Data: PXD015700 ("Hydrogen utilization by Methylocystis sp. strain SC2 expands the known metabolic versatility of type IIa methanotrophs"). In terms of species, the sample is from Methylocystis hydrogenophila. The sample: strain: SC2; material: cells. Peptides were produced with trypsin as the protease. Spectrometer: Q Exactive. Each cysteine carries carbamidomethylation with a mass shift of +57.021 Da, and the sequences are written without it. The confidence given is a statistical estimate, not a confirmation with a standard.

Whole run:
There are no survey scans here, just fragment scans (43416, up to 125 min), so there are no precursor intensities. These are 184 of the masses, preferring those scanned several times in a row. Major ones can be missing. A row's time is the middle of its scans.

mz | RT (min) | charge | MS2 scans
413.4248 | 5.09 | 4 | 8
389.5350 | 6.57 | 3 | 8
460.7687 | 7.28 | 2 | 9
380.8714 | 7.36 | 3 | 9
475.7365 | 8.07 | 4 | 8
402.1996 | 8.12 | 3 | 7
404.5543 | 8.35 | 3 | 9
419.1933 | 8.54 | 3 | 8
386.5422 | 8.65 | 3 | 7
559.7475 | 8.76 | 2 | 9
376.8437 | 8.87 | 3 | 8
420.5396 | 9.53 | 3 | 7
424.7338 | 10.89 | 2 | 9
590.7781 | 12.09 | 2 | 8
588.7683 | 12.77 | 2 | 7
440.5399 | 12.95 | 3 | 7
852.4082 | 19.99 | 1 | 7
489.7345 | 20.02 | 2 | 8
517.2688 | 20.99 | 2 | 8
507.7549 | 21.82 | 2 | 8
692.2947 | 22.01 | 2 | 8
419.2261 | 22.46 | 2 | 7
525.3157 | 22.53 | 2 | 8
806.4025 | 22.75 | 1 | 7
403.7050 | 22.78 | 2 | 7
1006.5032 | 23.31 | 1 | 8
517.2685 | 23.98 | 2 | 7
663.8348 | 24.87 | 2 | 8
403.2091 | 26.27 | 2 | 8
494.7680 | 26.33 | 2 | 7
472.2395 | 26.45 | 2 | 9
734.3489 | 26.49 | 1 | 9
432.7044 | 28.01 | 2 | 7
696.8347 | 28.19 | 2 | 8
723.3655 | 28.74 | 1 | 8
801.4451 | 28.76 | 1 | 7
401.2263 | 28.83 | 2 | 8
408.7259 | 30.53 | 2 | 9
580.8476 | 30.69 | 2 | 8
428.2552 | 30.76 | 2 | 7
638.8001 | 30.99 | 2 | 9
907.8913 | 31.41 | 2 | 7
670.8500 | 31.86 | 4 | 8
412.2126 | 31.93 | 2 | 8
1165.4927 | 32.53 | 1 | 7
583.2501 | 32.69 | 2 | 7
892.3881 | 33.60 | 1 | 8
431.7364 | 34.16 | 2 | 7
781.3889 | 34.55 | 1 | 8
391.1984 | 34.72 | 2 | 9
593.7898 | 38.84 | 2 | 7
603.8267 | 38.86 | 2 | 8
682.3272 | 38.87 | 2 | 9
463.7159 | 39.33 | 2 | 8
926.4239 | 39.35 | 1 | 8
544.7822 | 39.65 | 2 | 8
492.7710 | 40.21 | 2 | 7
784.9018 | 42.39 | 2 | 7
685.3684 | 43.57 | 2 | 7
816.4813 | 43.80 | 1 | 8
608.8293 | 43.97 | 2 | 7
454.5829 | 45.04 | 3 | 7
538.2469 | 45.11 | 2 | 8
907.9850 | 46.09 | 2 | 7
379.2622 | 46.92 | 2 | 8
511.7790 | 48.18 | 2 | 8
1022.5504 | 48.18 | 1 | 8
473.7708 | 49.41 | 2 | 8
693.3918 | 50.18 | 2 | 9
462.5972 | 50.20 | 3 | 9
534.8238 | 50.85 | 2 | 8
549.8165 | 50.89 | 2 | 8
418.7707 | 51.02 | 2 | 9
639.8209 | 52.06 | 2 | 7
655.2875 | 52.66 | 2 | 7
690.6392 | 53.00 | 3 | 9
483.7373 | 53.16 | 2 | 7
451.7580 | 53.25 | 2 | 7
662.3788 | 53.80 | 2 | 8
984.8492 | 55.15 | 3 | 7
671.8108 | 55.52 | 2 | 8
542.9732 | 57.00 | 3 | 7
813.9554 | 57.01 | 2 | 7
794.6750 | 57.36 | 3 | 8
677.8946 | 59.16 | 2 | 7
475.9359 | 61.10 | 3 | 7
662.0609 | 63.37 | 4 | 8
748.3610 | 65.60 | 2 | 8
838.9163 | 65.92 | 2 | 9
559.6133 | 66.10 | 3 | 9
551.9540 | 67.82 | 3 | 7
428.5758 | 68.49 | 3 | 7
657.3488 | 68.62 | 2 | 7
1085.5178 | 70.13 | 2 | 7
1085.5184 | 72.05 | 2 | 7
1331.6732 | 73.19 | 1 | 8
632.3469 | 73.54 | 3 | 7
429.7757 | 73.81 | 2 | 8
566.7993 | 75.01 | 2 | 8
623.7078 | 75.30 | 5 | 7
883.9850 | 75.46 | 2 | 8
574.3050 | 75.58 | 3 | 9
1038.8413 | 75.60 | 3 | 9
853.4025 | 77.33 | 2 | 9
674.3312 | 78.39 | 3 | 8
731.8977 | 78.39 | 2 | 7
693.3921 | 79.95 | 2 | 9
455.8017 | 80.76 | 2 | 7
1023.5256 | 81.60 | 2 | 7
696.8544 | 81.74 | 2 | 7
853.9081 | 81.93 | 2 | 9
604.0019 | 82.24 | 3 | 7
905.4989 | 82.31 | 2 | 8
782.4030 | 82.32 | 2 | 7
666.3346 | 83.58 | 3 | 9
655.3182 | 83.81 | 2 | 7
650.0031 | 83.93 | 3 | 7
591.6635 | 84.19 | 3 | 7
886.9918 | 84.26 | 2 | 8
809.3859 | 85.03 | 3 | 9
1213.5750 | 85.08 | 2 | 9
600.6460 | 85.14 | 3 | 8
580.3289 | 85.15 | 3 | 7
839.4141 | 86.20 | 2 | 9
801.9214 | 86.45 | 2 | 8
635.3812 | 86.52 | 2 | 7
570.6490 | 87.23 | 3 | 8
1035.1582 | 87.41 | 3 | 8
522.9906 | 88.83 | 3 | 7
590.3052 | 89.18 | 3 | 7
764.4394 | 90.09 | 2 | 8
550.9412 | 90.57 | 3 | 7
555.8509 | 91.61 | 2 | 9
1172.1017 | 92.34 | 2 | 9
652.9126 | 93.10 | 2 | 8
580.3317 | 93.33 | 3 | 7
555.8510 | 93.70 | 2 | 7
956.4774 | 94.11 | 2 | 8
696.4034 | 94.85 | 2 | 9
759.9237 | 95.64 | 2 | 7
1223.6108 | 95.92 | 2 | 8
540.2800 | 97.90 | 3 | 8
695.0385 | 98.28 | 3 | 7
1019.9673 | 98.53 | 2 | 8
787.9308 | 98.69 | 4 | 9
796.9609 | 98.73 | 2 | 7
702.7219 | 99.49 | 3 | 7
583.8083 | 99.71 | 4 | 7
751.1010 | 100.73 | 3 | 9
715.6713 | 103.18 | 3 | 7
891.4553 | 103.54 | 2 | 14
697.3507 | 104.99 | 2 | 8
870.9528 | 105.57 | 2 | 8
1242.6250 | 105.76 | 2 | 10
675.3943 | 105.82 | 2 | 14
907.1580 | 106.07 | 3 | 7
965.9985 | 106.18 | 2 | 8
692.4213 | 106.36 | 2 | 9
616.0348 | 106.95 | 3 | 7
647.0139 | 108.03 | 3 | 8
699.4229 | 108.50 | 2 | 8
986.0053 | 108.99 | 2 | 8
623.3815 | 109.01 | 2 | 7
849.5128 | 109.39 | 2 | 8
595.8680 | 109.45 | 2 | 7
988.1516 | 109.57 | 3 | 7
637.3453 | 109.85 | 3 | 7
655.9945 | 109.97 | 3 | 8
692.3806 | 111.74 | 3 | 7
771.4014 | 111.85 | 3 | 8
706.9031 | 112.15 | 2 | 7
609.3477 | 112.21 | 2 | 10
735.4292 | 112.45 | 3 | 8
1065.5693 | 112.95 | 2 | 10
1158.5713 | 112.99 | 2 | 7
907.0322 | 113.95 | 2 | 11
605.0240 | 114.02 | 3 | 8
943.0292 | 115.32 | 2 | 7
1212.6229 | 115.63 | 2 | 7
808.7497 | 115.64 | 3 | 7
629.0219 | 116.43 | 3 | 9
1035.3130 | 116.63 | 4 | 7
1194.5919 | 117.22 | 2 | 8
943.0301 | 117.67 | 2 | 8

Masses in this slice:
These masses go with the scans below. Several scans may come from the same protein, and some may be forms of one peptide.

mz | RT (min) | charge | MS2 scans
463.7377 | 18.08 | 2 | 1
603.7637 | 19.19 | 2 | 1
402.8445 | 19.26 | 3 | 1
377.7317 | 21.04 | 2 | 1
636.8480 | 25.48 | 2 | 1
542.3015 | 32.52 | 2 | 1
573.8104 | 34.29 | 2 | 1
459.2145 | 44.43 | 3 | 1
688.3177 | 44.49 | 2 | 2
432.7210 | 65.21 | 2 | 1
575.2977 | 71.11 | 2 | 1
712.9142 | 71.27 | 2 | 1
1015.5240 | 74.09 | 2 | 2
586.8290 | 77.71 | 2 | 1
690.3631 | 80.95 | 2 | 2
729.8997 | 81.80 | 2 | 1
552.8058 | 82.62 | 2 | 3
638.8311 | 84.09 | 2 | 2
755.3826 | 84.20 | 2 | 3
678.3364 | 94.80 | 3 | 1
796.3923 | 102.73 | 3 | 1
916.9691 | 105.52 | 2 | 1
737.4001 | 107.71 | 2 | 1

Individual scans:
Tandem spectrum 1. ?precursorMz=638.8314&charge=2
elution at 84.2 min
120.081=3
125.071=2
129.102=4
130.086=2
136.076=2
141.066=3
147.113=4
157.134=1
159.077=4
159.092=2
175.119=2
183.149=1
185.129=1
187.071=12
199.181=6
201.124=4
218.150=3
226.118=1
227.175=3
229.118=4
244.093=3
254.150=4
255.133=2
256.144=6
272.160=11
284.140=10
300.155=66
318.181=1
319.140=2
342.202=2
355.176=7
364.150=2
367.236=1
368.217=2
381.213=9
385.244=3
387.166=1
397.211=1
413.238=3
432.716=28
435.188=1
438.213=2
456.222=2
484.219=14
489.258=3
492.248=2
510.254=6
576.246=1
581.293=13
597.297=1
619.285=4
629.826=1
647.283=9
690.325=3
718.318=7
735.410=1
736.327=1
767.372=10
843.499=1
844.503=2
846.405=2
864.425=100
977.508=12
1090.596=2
Peak annotations: 147.113 is y1 | 218.150 is y2 | 381.213 is y3 | 510.254 is y4 | 581.293 is y5 | 767.372 is y6 | 864.425 is y7 | 432.716 is y7^2 | 977.508 is y8 | 489.258 is y8^2 | 1090.596 is y9 | 187.071 is b2 | 300.155 is b3 | 413.238 is b4 | 129.102 is y1-H2O | 130.086 is y1-NH3 | 201.124 is y2-NH3 | 492.248 is y4-H2O | 159.077 is a2 | 272.160 is a3 | 385.244 is a4 | 629.826 is parent-H2O^2 | 199.181 is internal IL-CO | 227.175 is internal IL | 229.118 is internal DI | 256.144 is internal PW-CO | 284.140 is internal PW | 342.202 is internal DIL | 355.176 is internal PWA | 364.150 is internal AEY | 387.166 is internal WAE | 435.188 is internal AEYA | 484.219 is internal PWAE | 647.283 is internal PWAEY | 718.318 is internal PWAEYA | 136.076 is Y immonium | 159.092 is W immonium
Rank 1: ADILPWAEYAK (confidence 0.99)

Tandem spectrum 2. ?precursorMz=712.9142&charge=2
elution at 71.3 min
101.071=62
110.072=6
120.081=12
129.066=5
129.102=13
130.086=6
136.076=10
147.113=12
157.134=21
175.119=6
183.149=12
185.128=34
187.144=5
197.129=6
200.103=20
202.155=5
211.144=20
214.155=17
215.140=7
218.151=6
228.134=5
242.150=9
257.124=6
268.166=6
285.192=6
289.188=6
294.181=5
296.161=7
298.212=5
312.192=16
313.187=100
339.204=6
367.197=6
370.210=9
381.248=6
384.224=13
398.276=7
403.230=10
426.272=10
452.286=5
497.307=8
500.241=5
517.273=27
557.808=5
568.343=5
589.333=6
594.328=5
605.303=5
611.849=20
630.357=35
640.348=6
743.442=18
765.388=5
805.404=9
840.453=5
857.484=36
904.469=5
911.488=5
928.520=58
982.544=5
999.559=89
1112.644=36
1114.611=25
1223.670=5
Peak annotations: 147.113 is y1 | 218.151 is y2 | 289.188 is y3 | 403.230 is y4 | 517.273 is y5 | 630.357 is y6 | 743.442 is y7 | 857.484 is y8 | 928.520 is y9 | 999.559 is y10 | 1112.644 is y11 | 185.128 is b2 | 313.187 is b3 | 426.272 is b4 | 497.307 is b5 | 568.343 is b6 | 129.102 is y1-H2O | 130.086 is y1-NH3 | 500.241 is y5-NH3 | 840.453 is y8-NH3 | 911.488 is y9-NH3 | 1223.670 is y12-NH3 | 296.161 is b3-NH3 | 157.134 is a2 | 285.192 is a3 | 398.276 is a4 | 200.103 is internal AQ | 214.155 is internal QI-CO | 228.134 is internal NI | 242.150 is internal QI | 257.124 is internal AAN | 370.210 is internal IAAN | 384.224 is internal AQIA | 101.071 is Q immonium
Rank 1: LAQIAANIINNAAK (confidence 0.99)

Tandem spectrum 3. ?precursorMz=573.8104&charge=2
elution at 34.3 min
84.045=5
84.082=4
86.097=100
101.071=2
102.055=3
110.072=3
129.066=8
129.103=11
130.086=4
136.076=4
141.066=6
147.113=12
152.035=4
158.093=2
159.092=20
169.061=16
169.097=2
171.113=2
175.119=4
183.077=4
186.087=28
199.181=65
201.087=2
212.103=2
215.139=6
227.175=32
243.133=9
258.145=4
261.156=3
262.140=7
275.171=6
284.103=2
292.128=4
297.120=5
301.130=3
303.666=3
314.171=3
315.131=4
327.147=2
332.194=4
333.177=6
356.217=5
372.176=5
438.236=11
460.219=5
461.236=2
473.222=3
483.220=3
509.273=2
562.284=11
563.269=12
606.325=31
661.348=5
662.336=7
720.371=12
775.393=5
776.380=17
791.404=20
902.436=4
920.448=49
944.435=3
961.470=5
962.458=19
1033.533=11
Peak annotations: 147.113 is y1 | 275.171 is y2 | 438.236 is y3 | 509.273 is y4 | 606.325 is y5 | 303.666 is y5^2 | 720.371 is y6 | 791.404 is y7 | 920.448 is y8 | 1033.533 is y9 | 227.175 is b2 | 356.217 is b3 | 129.103 is y1-H2O | 130.086 is y1-NH3 | 258.145 is y2-NH3 | 902.436 is y8-H2O | 199.181 is a2 | 158.093 is internal AN-CO | 169.097 is internal PA | 183.077 is internal EA-H2O | 186.087 is internal AN | 201.087 is internal EA | 212.103 is internal NP | 215.139 is internal LE-CO | 243.133 is internal LE | 292.128 is internal YQ | 297.120 is internal EAN-H2O | 314.171 is internal LEA | 315.131 is internal EAN | 460.219 is internal PAYQ | 84.045 is E-H2O immonium | 84.082 is K-NH3 immonium | 86.097 is L/I immonium | 101.071 is Q immonium | 102.055 is E immonium | 136.076 is Y immonium
Rank 1: ILEANPAYQK (confidence 0.99)

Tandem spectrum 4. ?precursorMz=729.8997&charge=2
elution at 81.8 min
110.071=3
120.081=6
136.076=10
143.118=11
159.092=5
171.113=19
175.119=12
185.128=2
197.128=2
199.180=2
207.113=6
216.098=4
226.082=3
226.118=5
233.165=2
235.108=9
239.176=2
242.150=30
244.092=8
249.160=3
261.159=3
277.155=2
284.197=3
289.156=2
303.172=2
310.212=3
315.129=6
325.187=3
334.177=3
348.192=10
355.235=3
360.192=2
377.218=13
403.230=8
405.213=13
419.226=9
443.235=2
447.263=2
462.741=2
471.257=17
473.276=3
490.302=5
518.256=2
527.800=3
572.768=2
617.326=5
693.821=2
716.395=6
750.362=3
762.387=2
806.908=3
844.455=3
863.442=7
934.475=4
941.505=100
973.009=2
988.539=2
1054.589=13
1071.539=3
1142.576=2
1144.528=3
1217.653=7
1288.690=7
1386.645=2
Peak annotations: 175.119 is y1 | 403.230 is y3 | 518.256 is y4 | 617.326 is y5 | 716.395 is y6 | 844.455 is y7 | 941.505 is y8 | 471.257 is y8^2 | 1054.589 is y9 | 527.800 is y9^2 | 1217.653 is y10 | 1288.690 is y11 | 171.113 is b2 | 242.150 is b3 | 405.213 is b4 | 462.741 is y8-NH3^2 | 143.118 is a2 | 377.218 is a4 | 207.113 is internal AY-CO | 226.118 is internal PQ | 235.108 is internal AY | 249.160 is internal YL-CO | 277.155 is internal YL | 325.187 is internal PQV | 334.177 is internal VAY | 348.192 is internal AYL | 447.263 is internal VAYL | 136.076 is Y immonium
Rank 1: AVAYLPQVVDIDR (confidence 0.99)

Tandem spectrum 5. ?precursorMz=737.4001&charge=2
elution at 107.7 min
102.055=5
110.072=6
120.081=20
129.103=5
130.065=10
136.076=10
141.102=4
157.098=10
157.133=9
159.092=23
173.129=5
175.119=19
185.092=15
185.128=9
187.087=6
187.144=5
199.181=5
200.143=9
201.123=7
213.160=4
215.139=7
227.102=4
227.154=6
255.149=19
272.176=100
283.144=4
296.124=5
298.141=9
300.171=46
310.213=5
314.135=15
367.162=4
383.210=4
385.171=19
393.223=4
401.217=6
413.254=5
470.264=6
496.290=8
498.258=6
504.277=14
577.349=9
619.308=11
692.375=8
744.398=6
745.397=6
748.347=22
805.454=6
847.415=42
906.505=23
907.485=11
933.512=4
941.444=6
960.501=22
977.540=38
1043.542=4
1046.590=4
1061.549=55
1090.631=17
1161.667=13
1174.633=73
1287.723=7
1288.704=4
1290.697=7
Peak annotations: 175.119 is y1 | 504.277 is y4 | 619.308 is y5 | 748.347 is y6 | 847.415 is y7 | 960.501 is y8 | 1061.549 is y9 | 1174.633 is y10 | 1287.723 is y11 | 300.171 is b2 | 413.254 is b3 | 1043.542 is y9-H2O | 496.290 is b4-H2O | 272.176 is a2 | 173.129 is internal VT-CO | 187.144 is internal IT-CO | 201.123 is internal VT | 213.160 is internal LV | 215.139 is internal IT | 102.055 is E immonium | 159.092 is W immonium
Rank 1: WIITLVEDVTER (confidence 0.99)

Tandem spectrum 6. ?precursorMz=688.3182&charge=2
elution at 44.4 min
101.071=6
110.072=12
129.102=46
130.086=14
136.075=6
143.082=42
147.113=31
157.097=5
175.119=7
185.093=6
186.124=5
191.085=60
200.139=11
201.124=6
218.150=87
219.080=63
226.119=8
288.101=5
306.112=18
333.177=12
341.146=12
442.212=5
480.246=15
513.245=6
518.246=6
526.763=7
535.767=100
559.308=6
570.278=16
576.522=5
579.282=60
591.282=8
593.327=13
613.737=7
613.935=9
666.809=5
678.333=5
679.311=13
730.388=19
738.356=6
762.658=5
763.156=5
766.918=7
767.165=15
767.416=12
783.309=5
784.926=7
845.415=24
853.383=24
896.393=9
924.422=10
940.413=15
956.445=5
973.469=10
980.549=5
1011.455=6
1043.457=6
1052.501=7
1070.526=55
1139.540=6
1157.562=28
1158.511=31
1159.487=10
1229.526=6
Peak annotations: 147.113 is y1 | 218.150 is y2 | 333.177 is y3 | 480.246 is y4 | 593.327 is y5 | 730.388 is y6 | 845.415 is y7 | 973.469 is y8 | 1070.526 is y9 | 535.767 is y9^2 | 1157.562 is y10 | 579.282 is y10^2 | 219.080 is b2 | 306.112 is b3 | 783.309 is b7 | 896.393 is b8 | 1043.457 is b9 | 1229.526 is b11 | 129.102 is y1-H2O | 130.086 is y1-NH3 | 200.139 is y2-H2O | 201.124 is y2-NH3 | 956.445 is y8-NH3 | 526.763 is y9-H2O^2 | 1139.540 is y10-H2O | 570.278 is y10-H2O^2 | 288.101 is b3-H2O | 191.085 is a2 | 679.311 is parent-H2O^2 | 157.097 is internal SP-CO | 185.093 is internal SP | 226.119 is internal PQ | 341.146 is internal PQD | 513.245 is internal DHLF | 738.356 is internal PQDHLF | 101.071 is Q immonium | 110.072 is H immonium
Rank 1: SMSPQDHLFDAK (confidence 0.99)

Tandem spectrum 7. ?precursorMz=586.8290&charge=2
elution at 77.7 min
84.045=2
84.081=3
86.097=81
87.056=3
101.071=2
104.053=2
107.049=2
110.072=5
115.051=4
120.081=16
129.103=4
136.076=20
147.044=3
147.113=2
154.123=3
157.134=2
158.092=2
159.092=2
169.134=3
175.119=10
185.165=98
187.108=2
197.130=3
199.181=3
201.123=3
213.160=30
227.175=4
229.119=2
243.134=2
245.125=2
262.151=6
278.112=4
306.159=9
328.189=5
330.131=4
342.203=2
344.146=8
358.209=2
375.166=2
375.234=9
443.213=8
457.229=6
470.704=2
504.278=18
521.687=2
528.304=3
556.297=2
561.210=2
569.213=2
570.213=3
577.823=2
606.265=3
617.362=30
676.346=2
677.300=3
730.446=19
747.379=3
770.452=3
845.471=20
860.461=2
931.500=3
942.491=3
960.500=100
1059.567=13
Peak annotations: no assignments
Rank 1: no confident match

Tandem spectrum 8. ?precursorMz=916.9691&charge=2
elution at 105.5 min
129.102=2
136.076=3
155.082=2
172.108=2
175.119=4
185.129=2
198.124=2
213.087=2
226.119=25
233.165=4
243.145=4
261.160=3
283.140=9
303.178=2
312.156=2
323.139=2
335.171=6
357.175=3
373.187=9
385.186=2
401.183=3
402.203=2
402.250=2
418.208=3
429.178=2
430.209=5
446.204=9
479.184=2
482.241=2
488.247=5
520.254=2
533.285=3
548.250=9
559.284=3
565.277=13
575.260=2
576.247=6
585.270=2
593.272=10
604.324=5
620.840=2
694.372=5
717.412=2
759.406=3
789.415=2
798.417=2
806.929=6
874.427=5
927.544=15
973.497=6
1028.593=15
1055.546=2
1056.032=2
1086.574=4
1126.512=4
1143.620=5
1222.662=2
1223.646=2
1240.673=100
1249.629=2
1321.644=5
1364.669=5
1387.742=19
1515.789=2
Peak annotations: 175.119 is y1 | 303.178 is y2 | 402.250 is y3 | 533.285 is y4 | 604.324 is y5 | 717.412 is y6 | 927.544 is y8 | 1028.593 is y9 | 1143.620 is y10 | 1240.673 is y11 | 620.840 is y11^2 | 1387.742 is y12 | 694.372 is y12^2 | 1515.789 is y13 | 806.929 is y14^2 | 446.204 is b4 | 593.272 is b5 | 1222.662 is y11-H2O | 1223.646 is y11-NH3 | 798.417 is y14-NH3^2 | 429.178 is b4-NH3 | 575.260 is b5-H2O | 576.247 is b5-NH3 | 418.208 is a4 | 565.277 is a5 | 155.082 is internal GP | 185.129 is internal LA | 198.124 is internal PQ-CO | 213.087 is internal PD | 226.119 is internal PQ | 283.140 is internal GPQ | 373.187 is internal PQF | 430.209 is internal GPQF | 585.270 is internal PQFPD | 136.076 is Y immonium
Rank 1: YGPQFPDTPLLAMVQR (confidence 0.99)

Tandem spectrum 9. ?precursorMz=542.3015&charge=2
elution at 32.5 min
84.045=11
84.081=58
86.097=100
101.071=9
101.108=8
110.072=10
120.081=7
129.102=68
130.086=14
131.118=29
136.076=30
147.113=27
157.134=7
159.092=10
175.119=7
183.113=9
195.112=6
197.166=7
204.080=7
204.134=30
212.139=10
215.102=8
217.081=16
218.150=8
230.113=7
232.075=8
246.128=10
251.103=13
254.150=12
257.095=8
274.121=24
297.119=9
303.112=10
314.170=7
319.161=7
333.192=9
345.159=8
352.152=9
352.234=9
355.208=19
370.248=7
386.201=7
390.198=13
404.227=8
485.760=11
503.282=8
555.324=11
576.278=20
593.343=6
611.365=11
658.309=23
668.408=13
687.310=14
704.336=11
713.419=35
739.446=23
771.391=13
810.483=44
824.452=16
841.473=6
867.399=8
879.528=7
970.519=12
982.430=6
Peak annotations: 147.113 is y1 | 218.150 is y2 | 355.208 is y3 | 555.324 is y5 | 668.408 is y6 | 739.446 is y7 | 810.483 is y8 | 970.519 is y9 | 485.760 is y9^2 | 274.121 is b2 | 345.159 is b3 | 129.102 is y1-H2O | 130.086 is y1-NH3 | 246.128 is a2 | 303.112 is internal CAA | 84.081 is K-NH3 immonium | 86.097 is L/I immonium | 101.108 is K immonium | 110.072 is H immonium
Rank 1: ICAALTVHAK (confidence 0.99)

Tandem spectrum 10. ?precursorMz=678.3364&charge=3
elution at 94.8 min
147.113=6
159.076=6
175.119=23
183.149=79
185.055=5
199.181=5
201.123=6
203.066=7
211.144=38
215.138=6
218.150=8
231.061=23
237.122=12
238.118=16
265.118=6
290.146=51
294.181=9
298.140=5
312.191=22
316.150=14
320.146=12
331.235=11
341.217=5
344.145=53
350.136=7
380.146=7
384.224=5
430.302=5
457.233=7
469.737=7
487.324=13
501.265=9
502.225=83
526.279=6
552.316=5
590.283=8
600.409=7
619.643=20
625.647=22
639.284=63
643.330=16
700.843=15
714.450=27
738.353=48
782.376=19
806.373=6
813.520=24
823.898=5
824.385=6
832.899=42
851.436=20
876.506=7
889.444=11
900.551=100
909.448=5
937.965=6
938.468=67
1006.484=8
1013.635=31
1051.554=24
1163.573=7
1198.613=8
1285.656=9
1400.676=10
Peak annotations: 175.119 is y1 | 290.146 is y2 | 502.225 is y4 | 639.284 is y5 | 320.146 is y5^2 | 738.353 is y6 | 851.436 is y7 | 938.468 is y8 | 469.737 is y8^2 | 1051.554 is y9 | 526.279 is y9^2 | 1198.613 is y10 | 1285.656 is y11 | 643.330 is y11^2 | 1400.676 is y12 | 700.843 is y12^2 | 782.376 is y13^2 | 832.899 is y14^2 | 889.444 is y15^2 | 937.965 is y16^2 | 625.647 is y16^3 | 159.076 is b2 | 823.898 is y14-H2O^2 | 824.385 is y14-NH3^2 | 238.118 is b3-H2O | 183.149 is internal PL-CO | 185.055 is internal DS-H2O | 201.123 is internal LS | 203.066 is internal DS | 211.144 is internal PL | 215.138 is internal LT | 237.122 is internal TY-CO | 265.118 is internal TY | 294.181 is internal TPL-H2O | 312.191 is internal TPL | 350.136 is internal DSF | 380.146 is internal TYD | 590.283 is internal PLTYD
Rank 1: GTPLTYDSFLSIVHPDDR (confidence 0.99)
Probable second peptide in the scan: DDLLSVNLGVIAK (2+, m/z 678.89): 147.113 is y1 | 218.150 is y2 | 231.061 is b2 | 331.235 is y3 | 344.145 is b3 | 430.302 is y4 | 487.324 is y5 | 600.409 is y6 | 714.450 is y7 | 813.520 is y8 | 900.551 is y9 | 1013.635 is y10

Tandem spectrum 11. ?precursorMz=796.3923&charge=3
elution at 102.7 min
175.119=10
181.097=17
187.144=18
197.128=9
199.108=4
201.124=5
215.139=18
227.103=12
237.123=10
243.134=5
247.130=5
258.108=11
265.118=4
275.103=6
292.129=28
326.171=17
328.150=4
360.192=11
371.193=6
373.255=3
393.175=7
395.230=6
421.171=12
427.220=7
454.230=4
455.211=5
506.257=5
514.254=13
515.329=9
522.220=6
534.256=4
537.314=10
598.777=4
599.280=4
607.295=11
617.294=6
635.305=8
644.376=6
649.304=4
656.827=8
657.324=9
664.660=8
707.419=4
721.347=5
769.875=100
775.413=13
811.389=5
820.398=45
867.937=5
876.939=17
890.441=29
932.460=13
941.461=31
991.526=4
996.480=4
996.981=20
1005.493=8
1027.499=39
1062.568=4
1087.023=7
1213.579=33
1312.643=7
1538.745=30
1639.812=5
Peak annotations: 175.119 is y1 | 373.255 is y3 | 515.329 is y5 | 644.376 is y6 | 775.413 is y7 | 890.441 is y8 | 1027.499 is y9 | 514.254 is y9^2 | 1213.579 is y10 | 607.295 is y10^2 | 1312.643 is y11 | 656.827 is y11^2 | 721.347 is y12^2 | 1538.745 is y13 | 769.875 is y13^2 | 820.398 is y14^2 | 876.939 is y15^2 | 941.461 is y16^2 | 1005.493 is y17^2 | 1087.023 is y18^2 | 215.139 is b2 | 506.257 is b4 | 635.305 is b5 | 598.777 is y10-NH3^2 | 811.389 is y14-H2O^2 | 867.937 is y15-H2O^2 | 932.460 is y16-H2O^2 | 996.480 is y17-H2O^2 | 996.981 is y17-NH3^2 | 197.128 is b2-H2O | 360.192 is b3-H2O | 617.294 is b5-H2O | 187.144 is a2 | 181.097 is internal TP-H2O | 199.108 is internal TP | 227.103 is internal PE | 237.123 is internal TY-CO | 243.134 is internal EL | 258.108 is internal QE | 265.118 is internal TY | 292.129 is internal YQ | 326.171 is internal PEV | 328.150 is internal TPE | 371.193 is internal QEL | 393.175 is internal TYQ | 421.171 is internal YQE | 427.220 is internal TPEV | 522.220 is internal TYQE | 534.256 is internal YQEL | 599.280 is y10-NH3^2 M+1 | 657.324 is y11^2 M+1
Rank 1: LTYQELTPEVWHDMEAAVVR (confidence 0.99)

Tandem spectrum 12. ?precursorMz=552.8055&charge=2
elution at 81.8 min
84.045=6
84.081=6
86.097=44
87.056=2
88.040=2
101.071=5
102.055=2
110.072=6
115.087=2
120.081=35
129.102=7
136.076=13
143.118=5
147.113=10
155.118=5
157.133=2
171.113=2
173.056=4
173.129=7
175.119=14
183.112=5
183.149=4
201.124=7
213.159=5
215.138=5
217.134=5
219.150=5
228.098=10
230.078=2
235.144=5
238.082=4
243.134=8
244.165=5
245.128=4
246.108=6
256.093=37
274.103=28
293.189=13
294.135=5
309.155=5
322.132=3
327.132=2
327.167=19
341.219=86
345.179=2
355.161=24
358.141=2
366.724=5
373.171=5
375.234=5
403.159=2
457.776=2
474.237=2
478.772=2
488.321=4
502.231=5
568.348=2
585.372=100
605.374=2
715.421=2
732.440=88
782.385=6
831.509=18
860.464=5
Peak annotations: 175.119 is y1 | 375.234 is y3 | 488.321 is y4 | 585.372 is y5 | 293.189 is y5^2 | 732.440 is y6 | 366.724 is y6^2 | 831.509 is y7 | 173.056 is b2 | 274.103 is b3 | 373.171 is b4 | 568.348 is y5-NH3 | 457.776 is y8-H2O^2 | 256.093 is b3-H2O | 355.161 is b4-H2O | 502.231 is b5-H2O | 88.040 is a1 | 246.108 is a3 | 345.179 is a4 | 173.129 is internal TV-CO | 183.112 is internal TV-H2O | 201.124 is internal TV | 217.134 is internal FP-CO | 245.128 is internal FP | 86.097 is L/I immonium | 120.081 is F immonium
Rank 1: DGTVFPISLR (confidence 0.99)

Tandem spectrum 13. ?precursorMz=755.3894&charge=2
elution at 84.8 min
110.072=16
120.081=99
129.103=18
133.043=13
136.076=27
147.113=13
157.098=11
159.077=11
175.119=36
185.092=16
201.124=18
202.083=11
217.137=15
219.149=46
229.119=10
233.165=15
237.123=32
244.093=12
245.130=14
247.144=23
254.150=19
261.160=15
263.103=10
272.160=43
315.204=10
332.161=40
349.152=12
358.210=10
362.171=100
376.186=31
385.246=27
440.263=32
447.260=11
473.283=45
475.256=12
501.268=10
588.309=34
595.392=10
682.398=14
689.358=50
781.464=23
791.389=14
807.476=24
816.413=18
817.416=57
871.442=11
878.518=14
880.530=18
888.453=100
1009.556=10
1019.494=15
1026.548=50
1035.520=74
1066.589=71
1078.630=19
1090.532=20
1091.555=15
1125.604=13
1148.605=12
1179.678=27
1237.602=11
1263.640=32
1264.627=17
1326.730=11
Peak annotations: 175.119 is y1 | 473.283 is y4 | 588.309 is y5 | 689.358 is y6 | 817.416 is y7 | 888.453 is y8 | 1035.520 is y9 | 1148.605 is y10 | 1263.640 is y11 | 247.144 is b2 | 362.171 is b3 | 475.256 is b4 | 219.149 is a2 | 447.260 is a4 | 201.124 is internal DL-CO | 229.119 is internal DL | 233.165 is internal LF-CO | 261.160 is internal LF | 263.103 is internal FD | 376.186 is internal FDL | 120.081 is F immonium
Rank 1: VFDLFAQTDGQIR (confidence 0.99)

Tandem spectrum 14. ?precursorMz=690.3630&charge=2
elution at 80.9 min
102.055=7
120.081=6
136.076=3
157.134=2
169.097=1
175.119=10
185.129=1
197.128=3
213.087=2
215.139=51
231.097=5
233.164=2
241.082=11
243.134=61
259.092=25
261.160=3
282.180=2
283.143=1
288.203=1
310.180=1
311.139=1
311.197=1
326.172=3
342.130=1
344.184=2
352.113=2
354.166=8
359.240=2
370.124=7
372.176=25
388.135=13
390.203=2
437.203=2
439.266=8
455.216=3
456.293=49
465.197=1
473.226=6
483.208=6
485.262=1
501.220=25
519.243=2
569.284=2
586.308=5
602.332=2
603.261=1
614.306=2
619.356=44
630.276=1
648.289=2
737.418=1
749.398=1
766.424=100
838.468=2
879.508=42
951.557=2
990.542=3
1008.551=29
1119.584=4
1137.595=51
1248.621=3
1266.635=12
Peak annotations: 175.119 is y1 | 288.203 is y2 | 359.240 is y3 | 456.293 is y4 | 619.356 is y5 | 310.180 is y5^2 | 766.424 is y6 | 879.508 is y7 | 1008.551 is y8 | 1137.595 is y9 | 1266.635 is y10 | 243.134 is b2 | 372.176 is b3 | 501.220 is b4 | 614.306 is b5 | 439.266 is y4-NH3 | 602.332 is y5-NH3 | 749.398 is y6-NH3 | 990.542 is y8-H2O | 1119.584 is y9-H2O | 1248.621 is y10-H2O | 354.166 is b3-H2O | 483.208 is b4-H2O | 215.139 is a2 | 344.184 is a3 | 473.226 is a4 | 586.308 is a5 | 157.134 is internal AL-CO | 169.097 is internal PA | 185.129 is internal AL | 231.097 is internal EE-CO | 233.164 is internal IF-CO | 241.082 is internal EE-H2O | 259.092 is internal EE | 261.160 is internal IF | 282.180 is internal PAL | 283.143 is internal FY-CO | 311.139 is internal FY | 370.124 is internal EEE-H2O | 388.135 is internal EEE | 390.203 is internal EIF | 519.243 is internal EEIF | 102.055 is E immonium | 120.081 is F immonium | 136.076 is Y immonium
Rank 1: IEEEIFYPALR (confidence 0.99)

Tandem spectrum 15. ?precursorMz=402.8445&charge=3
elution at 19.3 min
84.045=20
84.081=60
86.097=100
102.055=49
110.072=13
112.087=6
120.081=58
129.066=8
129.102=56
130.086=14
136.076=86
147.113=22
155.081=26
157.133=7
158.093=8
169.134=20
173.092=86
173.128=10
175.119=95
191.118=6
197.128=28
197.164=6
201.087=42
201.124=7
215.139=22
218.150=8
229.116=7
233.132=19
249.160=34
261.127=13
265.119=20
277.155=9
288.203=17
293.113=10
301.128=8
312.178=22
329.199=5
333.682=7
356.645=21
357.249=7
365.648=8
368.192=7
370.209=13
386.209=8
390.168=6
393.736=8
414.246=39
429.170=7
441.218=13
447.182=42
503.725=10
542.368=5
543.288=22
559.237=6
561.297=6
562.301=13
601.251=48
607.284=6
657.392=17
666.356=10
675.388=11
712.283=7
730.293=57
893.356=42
Peak annotations: 175.119 is y1 | 312.178 is y2 | 441.218 is y3 | 601.251 is y4 | 301.128 is y4^2 | 730.293 is y5 | 365.648 is y5^2 | 893.356 is y6 | 447.182 is y6^2 | 503.725 is y7^2 | 201.087 is b2 | 158.093 is y1-NH3 | 712.283 is y5-H2O | 356.645 is y5-H2O^2 | 559.237 is y8-H2O^2 | 173.092 is a2 | 249.160 is internal IY-CO | 265.119 is internal YE-CO | 277.155 is internal IY | 293.113 is internal YE | 84.045 is E-H2O immonium | 86.097 is L/I immonium | 102.055 is E immonium | 110.072 is H immonium | 112.087 is R-NH3 immonium | 136.076 is Y immonium
Rank 1: AEIYECEHR (confidence 0.99)

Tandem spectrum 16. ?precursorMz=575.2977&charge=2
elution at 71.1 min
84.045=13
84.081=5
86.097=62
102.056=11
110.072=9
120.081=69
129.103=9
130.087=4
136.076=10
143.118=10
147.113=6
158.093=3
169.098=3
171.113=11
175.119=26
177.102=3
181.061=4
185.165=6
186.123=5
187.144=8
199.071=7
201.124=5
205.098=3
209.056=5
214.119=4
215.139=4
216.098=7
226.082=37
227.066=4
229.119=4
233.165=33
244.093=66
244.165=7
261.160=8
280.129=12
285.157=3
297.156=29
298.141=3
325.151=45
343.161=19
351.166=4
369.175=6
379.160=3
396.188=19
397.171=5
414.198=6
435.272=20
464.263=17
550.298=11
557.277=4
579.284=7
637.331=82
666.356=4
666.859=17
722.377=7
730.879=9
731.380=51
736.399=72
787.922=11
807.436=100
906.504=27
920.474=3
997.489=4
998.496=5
Peak annotations: 175.119 is y1 | 435.272 is y3 | 550.298 is y4 | 637.331 is y5 | 736.399 is y6 | 807.436 is y7 | 906.504 is y8 | 244.093 is b2 | 343.161 is b3 | 414.198 is b4 | 158.093 is y1-NH3 | 226.082 is b2-H2O | 227.066 is b2-NH3 | 325.151 is b3-H2O | 396.188 is b4-H2O | 397.171 is b4-NH3 | 102.056 is a1 | 216.098 is a2 | 143.118 is internal VA-CO | 171.113 is internal VA | 186.123 is internal NV-CO | 214.119 is internal NV | 233.165 is internal FL-CO | 261.160 is internal FL | 285.157 is internal NVA | 84.045 is E-H2O immonium | 86.097 is L/I immonium | 120.081 is F immonium
Rank 1: ENVAVSDFLR (confidence 0.99)

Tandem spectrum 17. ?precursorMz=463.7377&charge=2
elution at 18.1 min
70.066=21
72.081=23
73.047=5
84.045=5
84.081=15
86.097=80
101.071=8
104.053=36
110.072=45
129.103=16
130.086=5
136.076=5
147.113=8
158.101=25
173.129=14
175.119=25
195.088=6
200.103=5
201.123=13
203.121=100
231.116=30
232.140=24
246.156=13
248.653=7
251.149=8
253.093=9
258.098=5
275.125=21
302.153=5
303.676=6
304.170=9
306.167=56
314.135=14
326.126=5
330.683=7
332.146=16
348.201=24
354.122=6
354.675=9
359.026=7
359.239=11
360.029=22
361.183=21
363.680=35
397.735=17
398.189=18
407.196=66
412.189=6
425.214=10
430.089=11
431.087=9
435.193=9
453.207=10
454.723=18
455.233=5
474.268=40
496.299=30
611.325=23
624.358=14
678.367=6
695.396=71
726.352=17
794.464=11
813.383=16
Peak annotations: 175.119 is y1 | 232.140 is y2 | 361.183 is y3 | 474.268 is y4 | 611.325 is y5 | 306.167 is y5^2 | 726.352 is y6 | 363.680 is y6^2 | 813.383 is y7 | 407.196 is y7^2 | 201.123 is b2 | 453.207 is b4 | 354.675 is y6-H2O^2 | 398.189 is y7-H2O^2 | 173.129 is a2 | 425.214 is a4 | 251.149 is internal HL | 253.093 is internal DH | 84.045 is E-H2O immonium | 86.097 is L/I immonium | 110.072 is H immonium
Rank 1: LSDHLEGR (confidence 0.99)

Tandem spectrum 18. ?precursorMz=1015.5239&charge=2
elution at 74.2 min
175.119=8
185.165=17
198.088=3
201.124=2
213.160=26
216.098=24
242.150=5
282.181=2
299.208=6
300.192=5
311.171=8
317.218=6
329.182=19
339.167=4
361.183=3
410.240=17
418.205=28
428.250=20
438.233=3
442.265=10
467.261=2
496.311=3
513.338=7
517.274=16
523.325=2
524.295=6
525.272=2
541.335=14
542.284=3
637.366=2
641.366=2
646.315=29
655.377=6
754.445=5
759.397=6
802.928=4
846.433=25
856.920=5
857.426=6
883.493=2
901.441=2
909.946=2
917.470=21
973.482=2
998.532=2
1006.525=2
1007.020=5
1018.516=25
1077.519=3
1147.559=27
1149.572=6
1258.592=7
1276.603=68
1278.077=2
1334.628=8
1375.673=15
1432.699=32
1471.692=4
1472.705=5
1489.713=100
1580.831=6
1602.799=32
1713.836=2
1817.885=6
Peak annotations: 175.119 is y1 | 361.183 is y3 | 418.205 is y4 | 517.274 is y5 | 646.315 is y6 | 759.397 is y7 | 846.433 is y8 | 917.470 is y9 | 1018.516 is y10 | 1147.559 is y11 | 1276.603 is y12 | 1375.673 is y13 | 1432.699 is y14 | 1489.713 is y15 | 1602.799 is y16 | 1817.885 is y18 | 213.160 is b2 | 300.192 is b3 | 428.250 is b4 | 541.335 is b5 | 655.377 is b7 | 754.445 is b8 | 883.493 is b9 | 1258.592 is y12-H2O | 1471.692 is y15-H2O | 1713.836 is y17-NH3 | 856.920 is y17-H2O^2 | 857.426 is y17-NH3^2 | 282.181 is b3-H2O | 410.240 is b4-H2O | 523.325 is b5-H2O | 637.366 is b7-H2O | 185.165 is a2 | 513.338 is a5 | 1006.525 is parent-H2O^2 | 1007.020 is parent-NH3^2 | 198.088 is internal SQ-H2O | 201.124 is internal LS | 216.098 is internal SQ | 242.150 is internal QL | 311.171 is internal LSQ-H2O | 329.182 is internal LSQ | 442.265 is internal LSQL | 1472.705 is y15-H2O M+1
Rank 1: VLSQLGGVEETASIEVGGER (confidence 0.99)

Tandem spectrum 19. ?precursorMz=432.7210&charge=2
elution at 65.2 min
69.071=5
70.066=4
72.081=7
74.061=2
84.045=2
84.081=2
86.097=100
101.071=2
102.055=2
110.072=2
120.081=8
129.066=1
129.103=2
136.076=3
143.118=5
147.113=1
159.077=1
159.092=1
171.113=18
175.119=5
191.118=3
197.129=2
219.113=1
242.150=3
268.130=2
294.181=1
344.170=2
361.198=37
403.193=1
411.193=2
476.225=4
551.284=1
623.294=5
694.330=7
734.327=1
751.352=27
Peak annotations: 175.119 is y1 | 361.198 is y2 | 476.225 is y3 | 623.294 is y4 | 694.330 is y5 | 751.352 is y6 | 171.113 is b2 | 242.150 is b3 | 344.170 is y2-NH3 | 734.327 is y6-NH3 | 143.118 is a2 | 101.071 is internal GA-CO | 129.066 is internal GA | 191.118 is internal AF-CO | 219.113 is internal AF | 86.097 is L/I immonium | 120.081 is F immonium | 159.092 is W immonium
Rank 1: IGAFDWR (confidence 0.99)

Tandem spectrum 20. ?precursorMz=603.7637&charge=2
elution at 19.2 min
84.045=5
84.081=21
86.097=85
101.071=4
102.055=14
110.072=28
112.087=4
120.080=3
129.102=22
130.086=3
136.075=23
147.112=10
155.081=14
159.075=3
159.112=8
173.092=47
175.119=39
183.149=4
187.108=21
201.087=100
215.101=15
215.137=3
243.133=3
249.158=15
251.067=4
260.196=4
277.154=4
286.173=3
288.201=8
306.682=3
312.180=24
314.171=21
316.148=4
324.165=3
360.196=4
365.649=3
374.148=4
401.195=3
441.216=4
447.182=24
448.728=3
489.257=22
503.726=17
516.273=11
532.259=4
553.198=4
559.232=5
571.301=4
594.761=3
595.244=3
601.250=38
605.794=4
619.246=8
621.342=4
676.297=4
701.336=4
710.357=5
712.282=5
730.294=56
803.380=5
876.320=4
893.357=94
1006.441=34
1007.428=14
The same neutral mass as scan 15, in a different charge state and at about the same time. Recurring here: that scan's y2, y3, y4, y5, y5^2, y6, y6^2 and y7^2.
Peak annotations: 175.119 is y1 | 312.180 is y2 | 441.216 is y3 | 601.250 is y4 | 730.294 is y5 | 365.649 is y5^2 | 893.357 is y6 | 447.182 is y6^2 | 1006.441 is y7 | 503.726 is y7^2 | 201.087 is b2 | 314.171 is b3 | 712.282 is y5-H2O | 173.092 is a2 | 286.173 is a3 | 594.761 is parent-H2O^2 | 215.137 is internal EI-CO | 243.133 is internal EI | 249.158 is internal IY-CO | 277.154 is internal IY | 84.045 is E-H2O immonium | 86.097 is L/I immonium | 102.055 is E immonium | 110.072 is H immonium | 112.087 is R-NH3 immonium | 136.075 is Y immonium
Rank 1: AEIYECEHR (confidence 0.99)

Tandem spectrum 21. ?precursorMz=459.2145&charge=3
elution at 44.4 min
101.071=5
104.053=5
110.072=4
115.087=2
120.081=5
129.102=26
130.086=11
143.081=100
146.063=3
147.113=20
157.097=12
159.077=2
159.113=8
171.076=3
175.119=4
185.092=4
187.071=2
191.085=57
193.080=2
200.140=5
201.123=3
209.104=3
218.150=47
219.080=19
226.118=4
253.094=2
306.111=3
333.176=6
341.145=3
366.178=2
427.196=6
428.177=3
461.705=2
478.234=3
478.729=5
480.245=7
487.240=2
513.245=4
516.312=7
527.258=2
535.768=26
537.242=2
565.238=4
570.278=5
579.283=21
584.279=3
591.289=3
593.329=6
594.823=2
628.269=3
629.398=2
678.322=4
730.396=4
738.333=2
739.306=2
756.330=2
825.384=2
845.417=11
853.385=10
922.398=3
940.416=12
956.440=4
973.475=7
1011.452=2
Same neutral mass as scan 6, in a different charge state and at about the same time. Shared peaks include that scan's y2, y3, y4, y5, y7, y8, y9^2 and y10^2.
Peak annotations: 147.113 is y1 | 218.150 is y2 | 333.176 is y3 | 480.245 is y4 | 593.329 is y5 | 845.417 is y7 | 973.475 is y8 | 487.240 is y8^2 | 535.768 is y9^2 | 579.283 is y10^2 | 219.080 is b2 | 306.111 is b3 | 129.102 is y1-H2O | 130.086 is y1-NH3 | 200.140 is y2-H2O | 201.123 is y2-NH3 | 956.440 is y8-NH3 | 478.234 is y8-H2O^2 | 478.729 is y8-NH3^2 | 527.258 is y9-NH3^2 | 570.278 is y10-H2O^2 | 191.085 is a2 | 157.097 is internal SP-CO | 159.077 is internal DA-CO | 185.092 is internal SP | 187.071 is internal DA | 226.118 is internal PQ | 253.094 is internal DH | 341.145 is internal PQD | 366.178 is internal DHL | 428.177 is internal SPQD | 513.245 is internal DHLF | 591.289 is internal PQDHL | 101.071 is Q immonium | 104.053 is M immonium | 110.072 is H immonium | 120.081 is F immonium
Rank 1: SMSPQDHLFDAK (confidence 0.99)

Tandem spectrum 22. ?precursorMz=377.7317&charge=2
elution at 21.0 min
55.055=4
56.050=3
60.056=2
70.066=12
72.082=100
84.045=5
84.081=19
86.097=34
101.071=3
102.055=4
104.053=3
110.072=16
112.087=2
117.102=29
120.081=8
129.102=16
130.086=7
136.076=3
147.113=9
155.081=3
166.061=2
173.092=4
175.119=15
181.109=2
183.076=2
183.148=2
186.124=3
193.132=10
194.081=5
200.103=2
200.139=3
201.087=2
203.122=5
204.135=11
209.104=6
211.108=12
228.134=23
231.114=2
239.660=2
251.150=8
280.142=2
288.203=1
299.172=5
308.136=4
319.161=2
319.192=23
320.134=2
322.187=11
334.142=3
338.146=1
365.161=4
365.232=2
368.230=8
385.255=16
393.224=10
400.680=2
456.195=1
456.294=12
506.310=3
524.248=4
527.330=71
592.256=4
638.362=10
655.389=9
Peak annotations: 175.119 is y1 | 288.203 is y2 | 385.255 is y3 | 456.294 is y4 | 527.330 is y5 | 655.389 is y6 | 228.134 is b2 | 299.172 is b3 | 368.230 is y3-NH3 | 638.362 is y6-NH3 | 211.108 is b2-NH3 | 200.139 is a2 | 200.103 is internal QA | 70.066 is P immonium | 72.082 is V immonium | 84.045 is Q-NH3 immonium | 86.097 is L/I immonium | 101.071 is Q immonium | 112.087 is R-NH3 immonium
Rank 1: VQAAPIR (confidence 0.99)

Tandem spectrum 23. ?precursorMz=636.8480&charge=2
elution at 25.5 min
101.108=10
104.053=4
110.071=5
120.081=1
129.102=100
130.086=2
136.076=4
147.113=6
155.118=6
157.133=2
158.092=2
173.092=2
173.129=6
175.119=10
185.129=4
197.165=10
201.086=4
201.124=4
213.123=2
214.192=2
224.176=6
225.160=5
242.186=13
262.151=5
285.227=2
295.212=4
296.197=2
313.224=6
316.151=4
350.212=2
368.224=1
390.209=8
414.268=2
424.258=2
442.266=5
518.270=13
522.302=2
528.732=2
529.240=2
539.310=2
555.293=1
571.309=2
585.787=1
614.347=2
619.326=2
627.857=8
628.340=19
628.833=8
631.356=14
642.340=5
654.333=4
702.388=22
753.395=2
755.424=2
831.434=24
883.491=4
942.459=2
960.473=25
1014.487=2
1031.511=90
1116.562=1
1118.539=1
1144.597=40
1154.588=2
Peak annotations: 175.119 is y1 | 262.151 is y2 | 390.209 is y3 | 518.270 is y4 | 631.356 is y5 | 702.388 is y6 | 831.434 is y7 | 960.473 is y8 | 1031.511 is y9 | 1144.597 is y10 | 242.186 is b2 | 313.224 is b3 | 442.266 is b4 | 571.309 is b5 | 642.340 is b6 | 755.424 is b7 | 883.491 is b8 | 158.092 is y1-NH3 | 942.459 is y8-H2O | 1014.487 is y9-NH3 | 224.176 is b2-H2O | 225.160 is b2-NH3 | 295.212 is b3-H2O | 296.197 is b3-NH3 | 424.258 is b4-H2O | 101.108 is a1 | 214.192 is a2 | 285.227 is a3 | 414.268 is a4 | 614.347 is a6 | 628.340 is parent-NH3^2 | 157.133 is internal LA-CO | 173.092 is internal AE-CO | 185.129 is internal LA | 201.086 is internal AE
Rank 1: KLAEEALQQSR (confidence 0.99)

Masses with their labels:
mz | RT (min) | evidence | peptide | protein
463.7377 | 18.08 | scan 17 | LSDHLEGR | a variant or close relative of histidine kinase (A0ABX6EKB4)
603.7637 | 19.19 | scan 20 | AEIYECEHR | a variant or close relative of histidine kinase (A0ABX6EKB4)
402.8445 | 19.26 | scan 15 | AEIYECEHR | a variant or close relative of histidine kinase (A0ABX6EKB4)
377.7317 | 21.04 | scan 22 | VQAAPIR | histidine kinase (A0ABX6EKB4)
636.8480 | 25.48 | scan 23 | KLAEEALQQSR | histidine kinase (A0ABX6EKB4)
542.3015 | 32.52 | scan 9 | ICAALTVHAK | Hemerythrin domain-containing protein (A0A3G8M705)
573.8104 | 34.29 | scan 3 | ILEANPAYQK | histidine kinase (A0ABX6EKB4)
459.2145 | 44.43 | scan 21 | SMSPQDHLFDAK | Hemerythrin domain-containing protein (A0A3G8M705)
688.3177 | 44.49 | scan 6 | SMSPQDHLFDAK | Hemerythrin domain-containing protein (A0A3G8M705)
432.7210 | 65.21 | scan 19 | IGAFDWR | histidine kinase (A0ABX6EKB4)
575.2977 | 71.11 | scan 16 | ENVAVSDFLR | histidine kinase (A0ABX6EKB4)
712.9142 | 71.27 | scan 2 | LAQIAANIINNAAK | histidine kinase (A0ABX6EKB4)
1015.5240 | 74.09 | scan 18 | VLSQLGGVEETASIEVGGER | DUF3501 family protein (A0ABX6ELH6)
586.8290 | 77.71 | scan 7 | unassigned | -
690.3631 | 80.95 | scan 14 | IEEEIFYPALR | Hemerythrin domain-containing protein (A0A3G8M705)
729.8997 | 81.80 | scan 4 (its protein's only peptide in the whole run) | AVAYLPQVVDIDR | Metal ABC transporter ATP-binding protein (A0A3G8M556) (rests on one peptide)
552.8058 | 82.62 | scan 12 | DGTVFPISLR | a variant or close relative of histidine kinase (A0ABX6EKB4)
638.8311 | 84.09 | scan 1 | ADILPWAEYAK | DUF3501 family protein (A0ABX6ELH6)
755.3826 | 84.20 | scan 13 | VFDLFAQTDGQIR | histidine kinase (A0ABX6EKB4)
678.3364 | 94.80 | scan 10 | GTPLTYDSFLSIVHPDDR | histidine kinase (A0ABX6EKB4)
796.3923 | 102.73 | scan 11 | LTYQELTPEVWHDMEAAVVR | histidine kinase (A0ABX6EKB4)
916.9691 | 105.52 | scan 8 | YGPQFPDTPLLAMVQR | histidine kinase (A0ABX6EKB4)
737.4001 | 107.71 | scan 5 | WIITLVEDVTER | a variant or close relative of histidine kinase (A0ABX6EKB4)

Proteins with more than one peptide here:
- Scans 1 and 18: 2 peptides of DUF3501 family protein (F7D13_15800, A0ABX6ELH6, Methylocystis rosea). These scans cover residues 10-20 and 106-125 of its 196 residues.
- Scans 2, 3, 5, 8, 10, 11, 12, 13, 15, 16, 17, 19, 20, 22 and 23: 14 peptides of histidine kinase (F7D13_07275, A0ABX6EKB4, Methylocystis rosea) or of its close relatives.
- Scans 6, 9, 14 and 21: 3 peptides of Hemerythrin domain-containing protein (EHO51_11945, A0A3G8M705, Methylocystis rosea). These scans cover residues 65-85 and 113-124 of its 173 residues.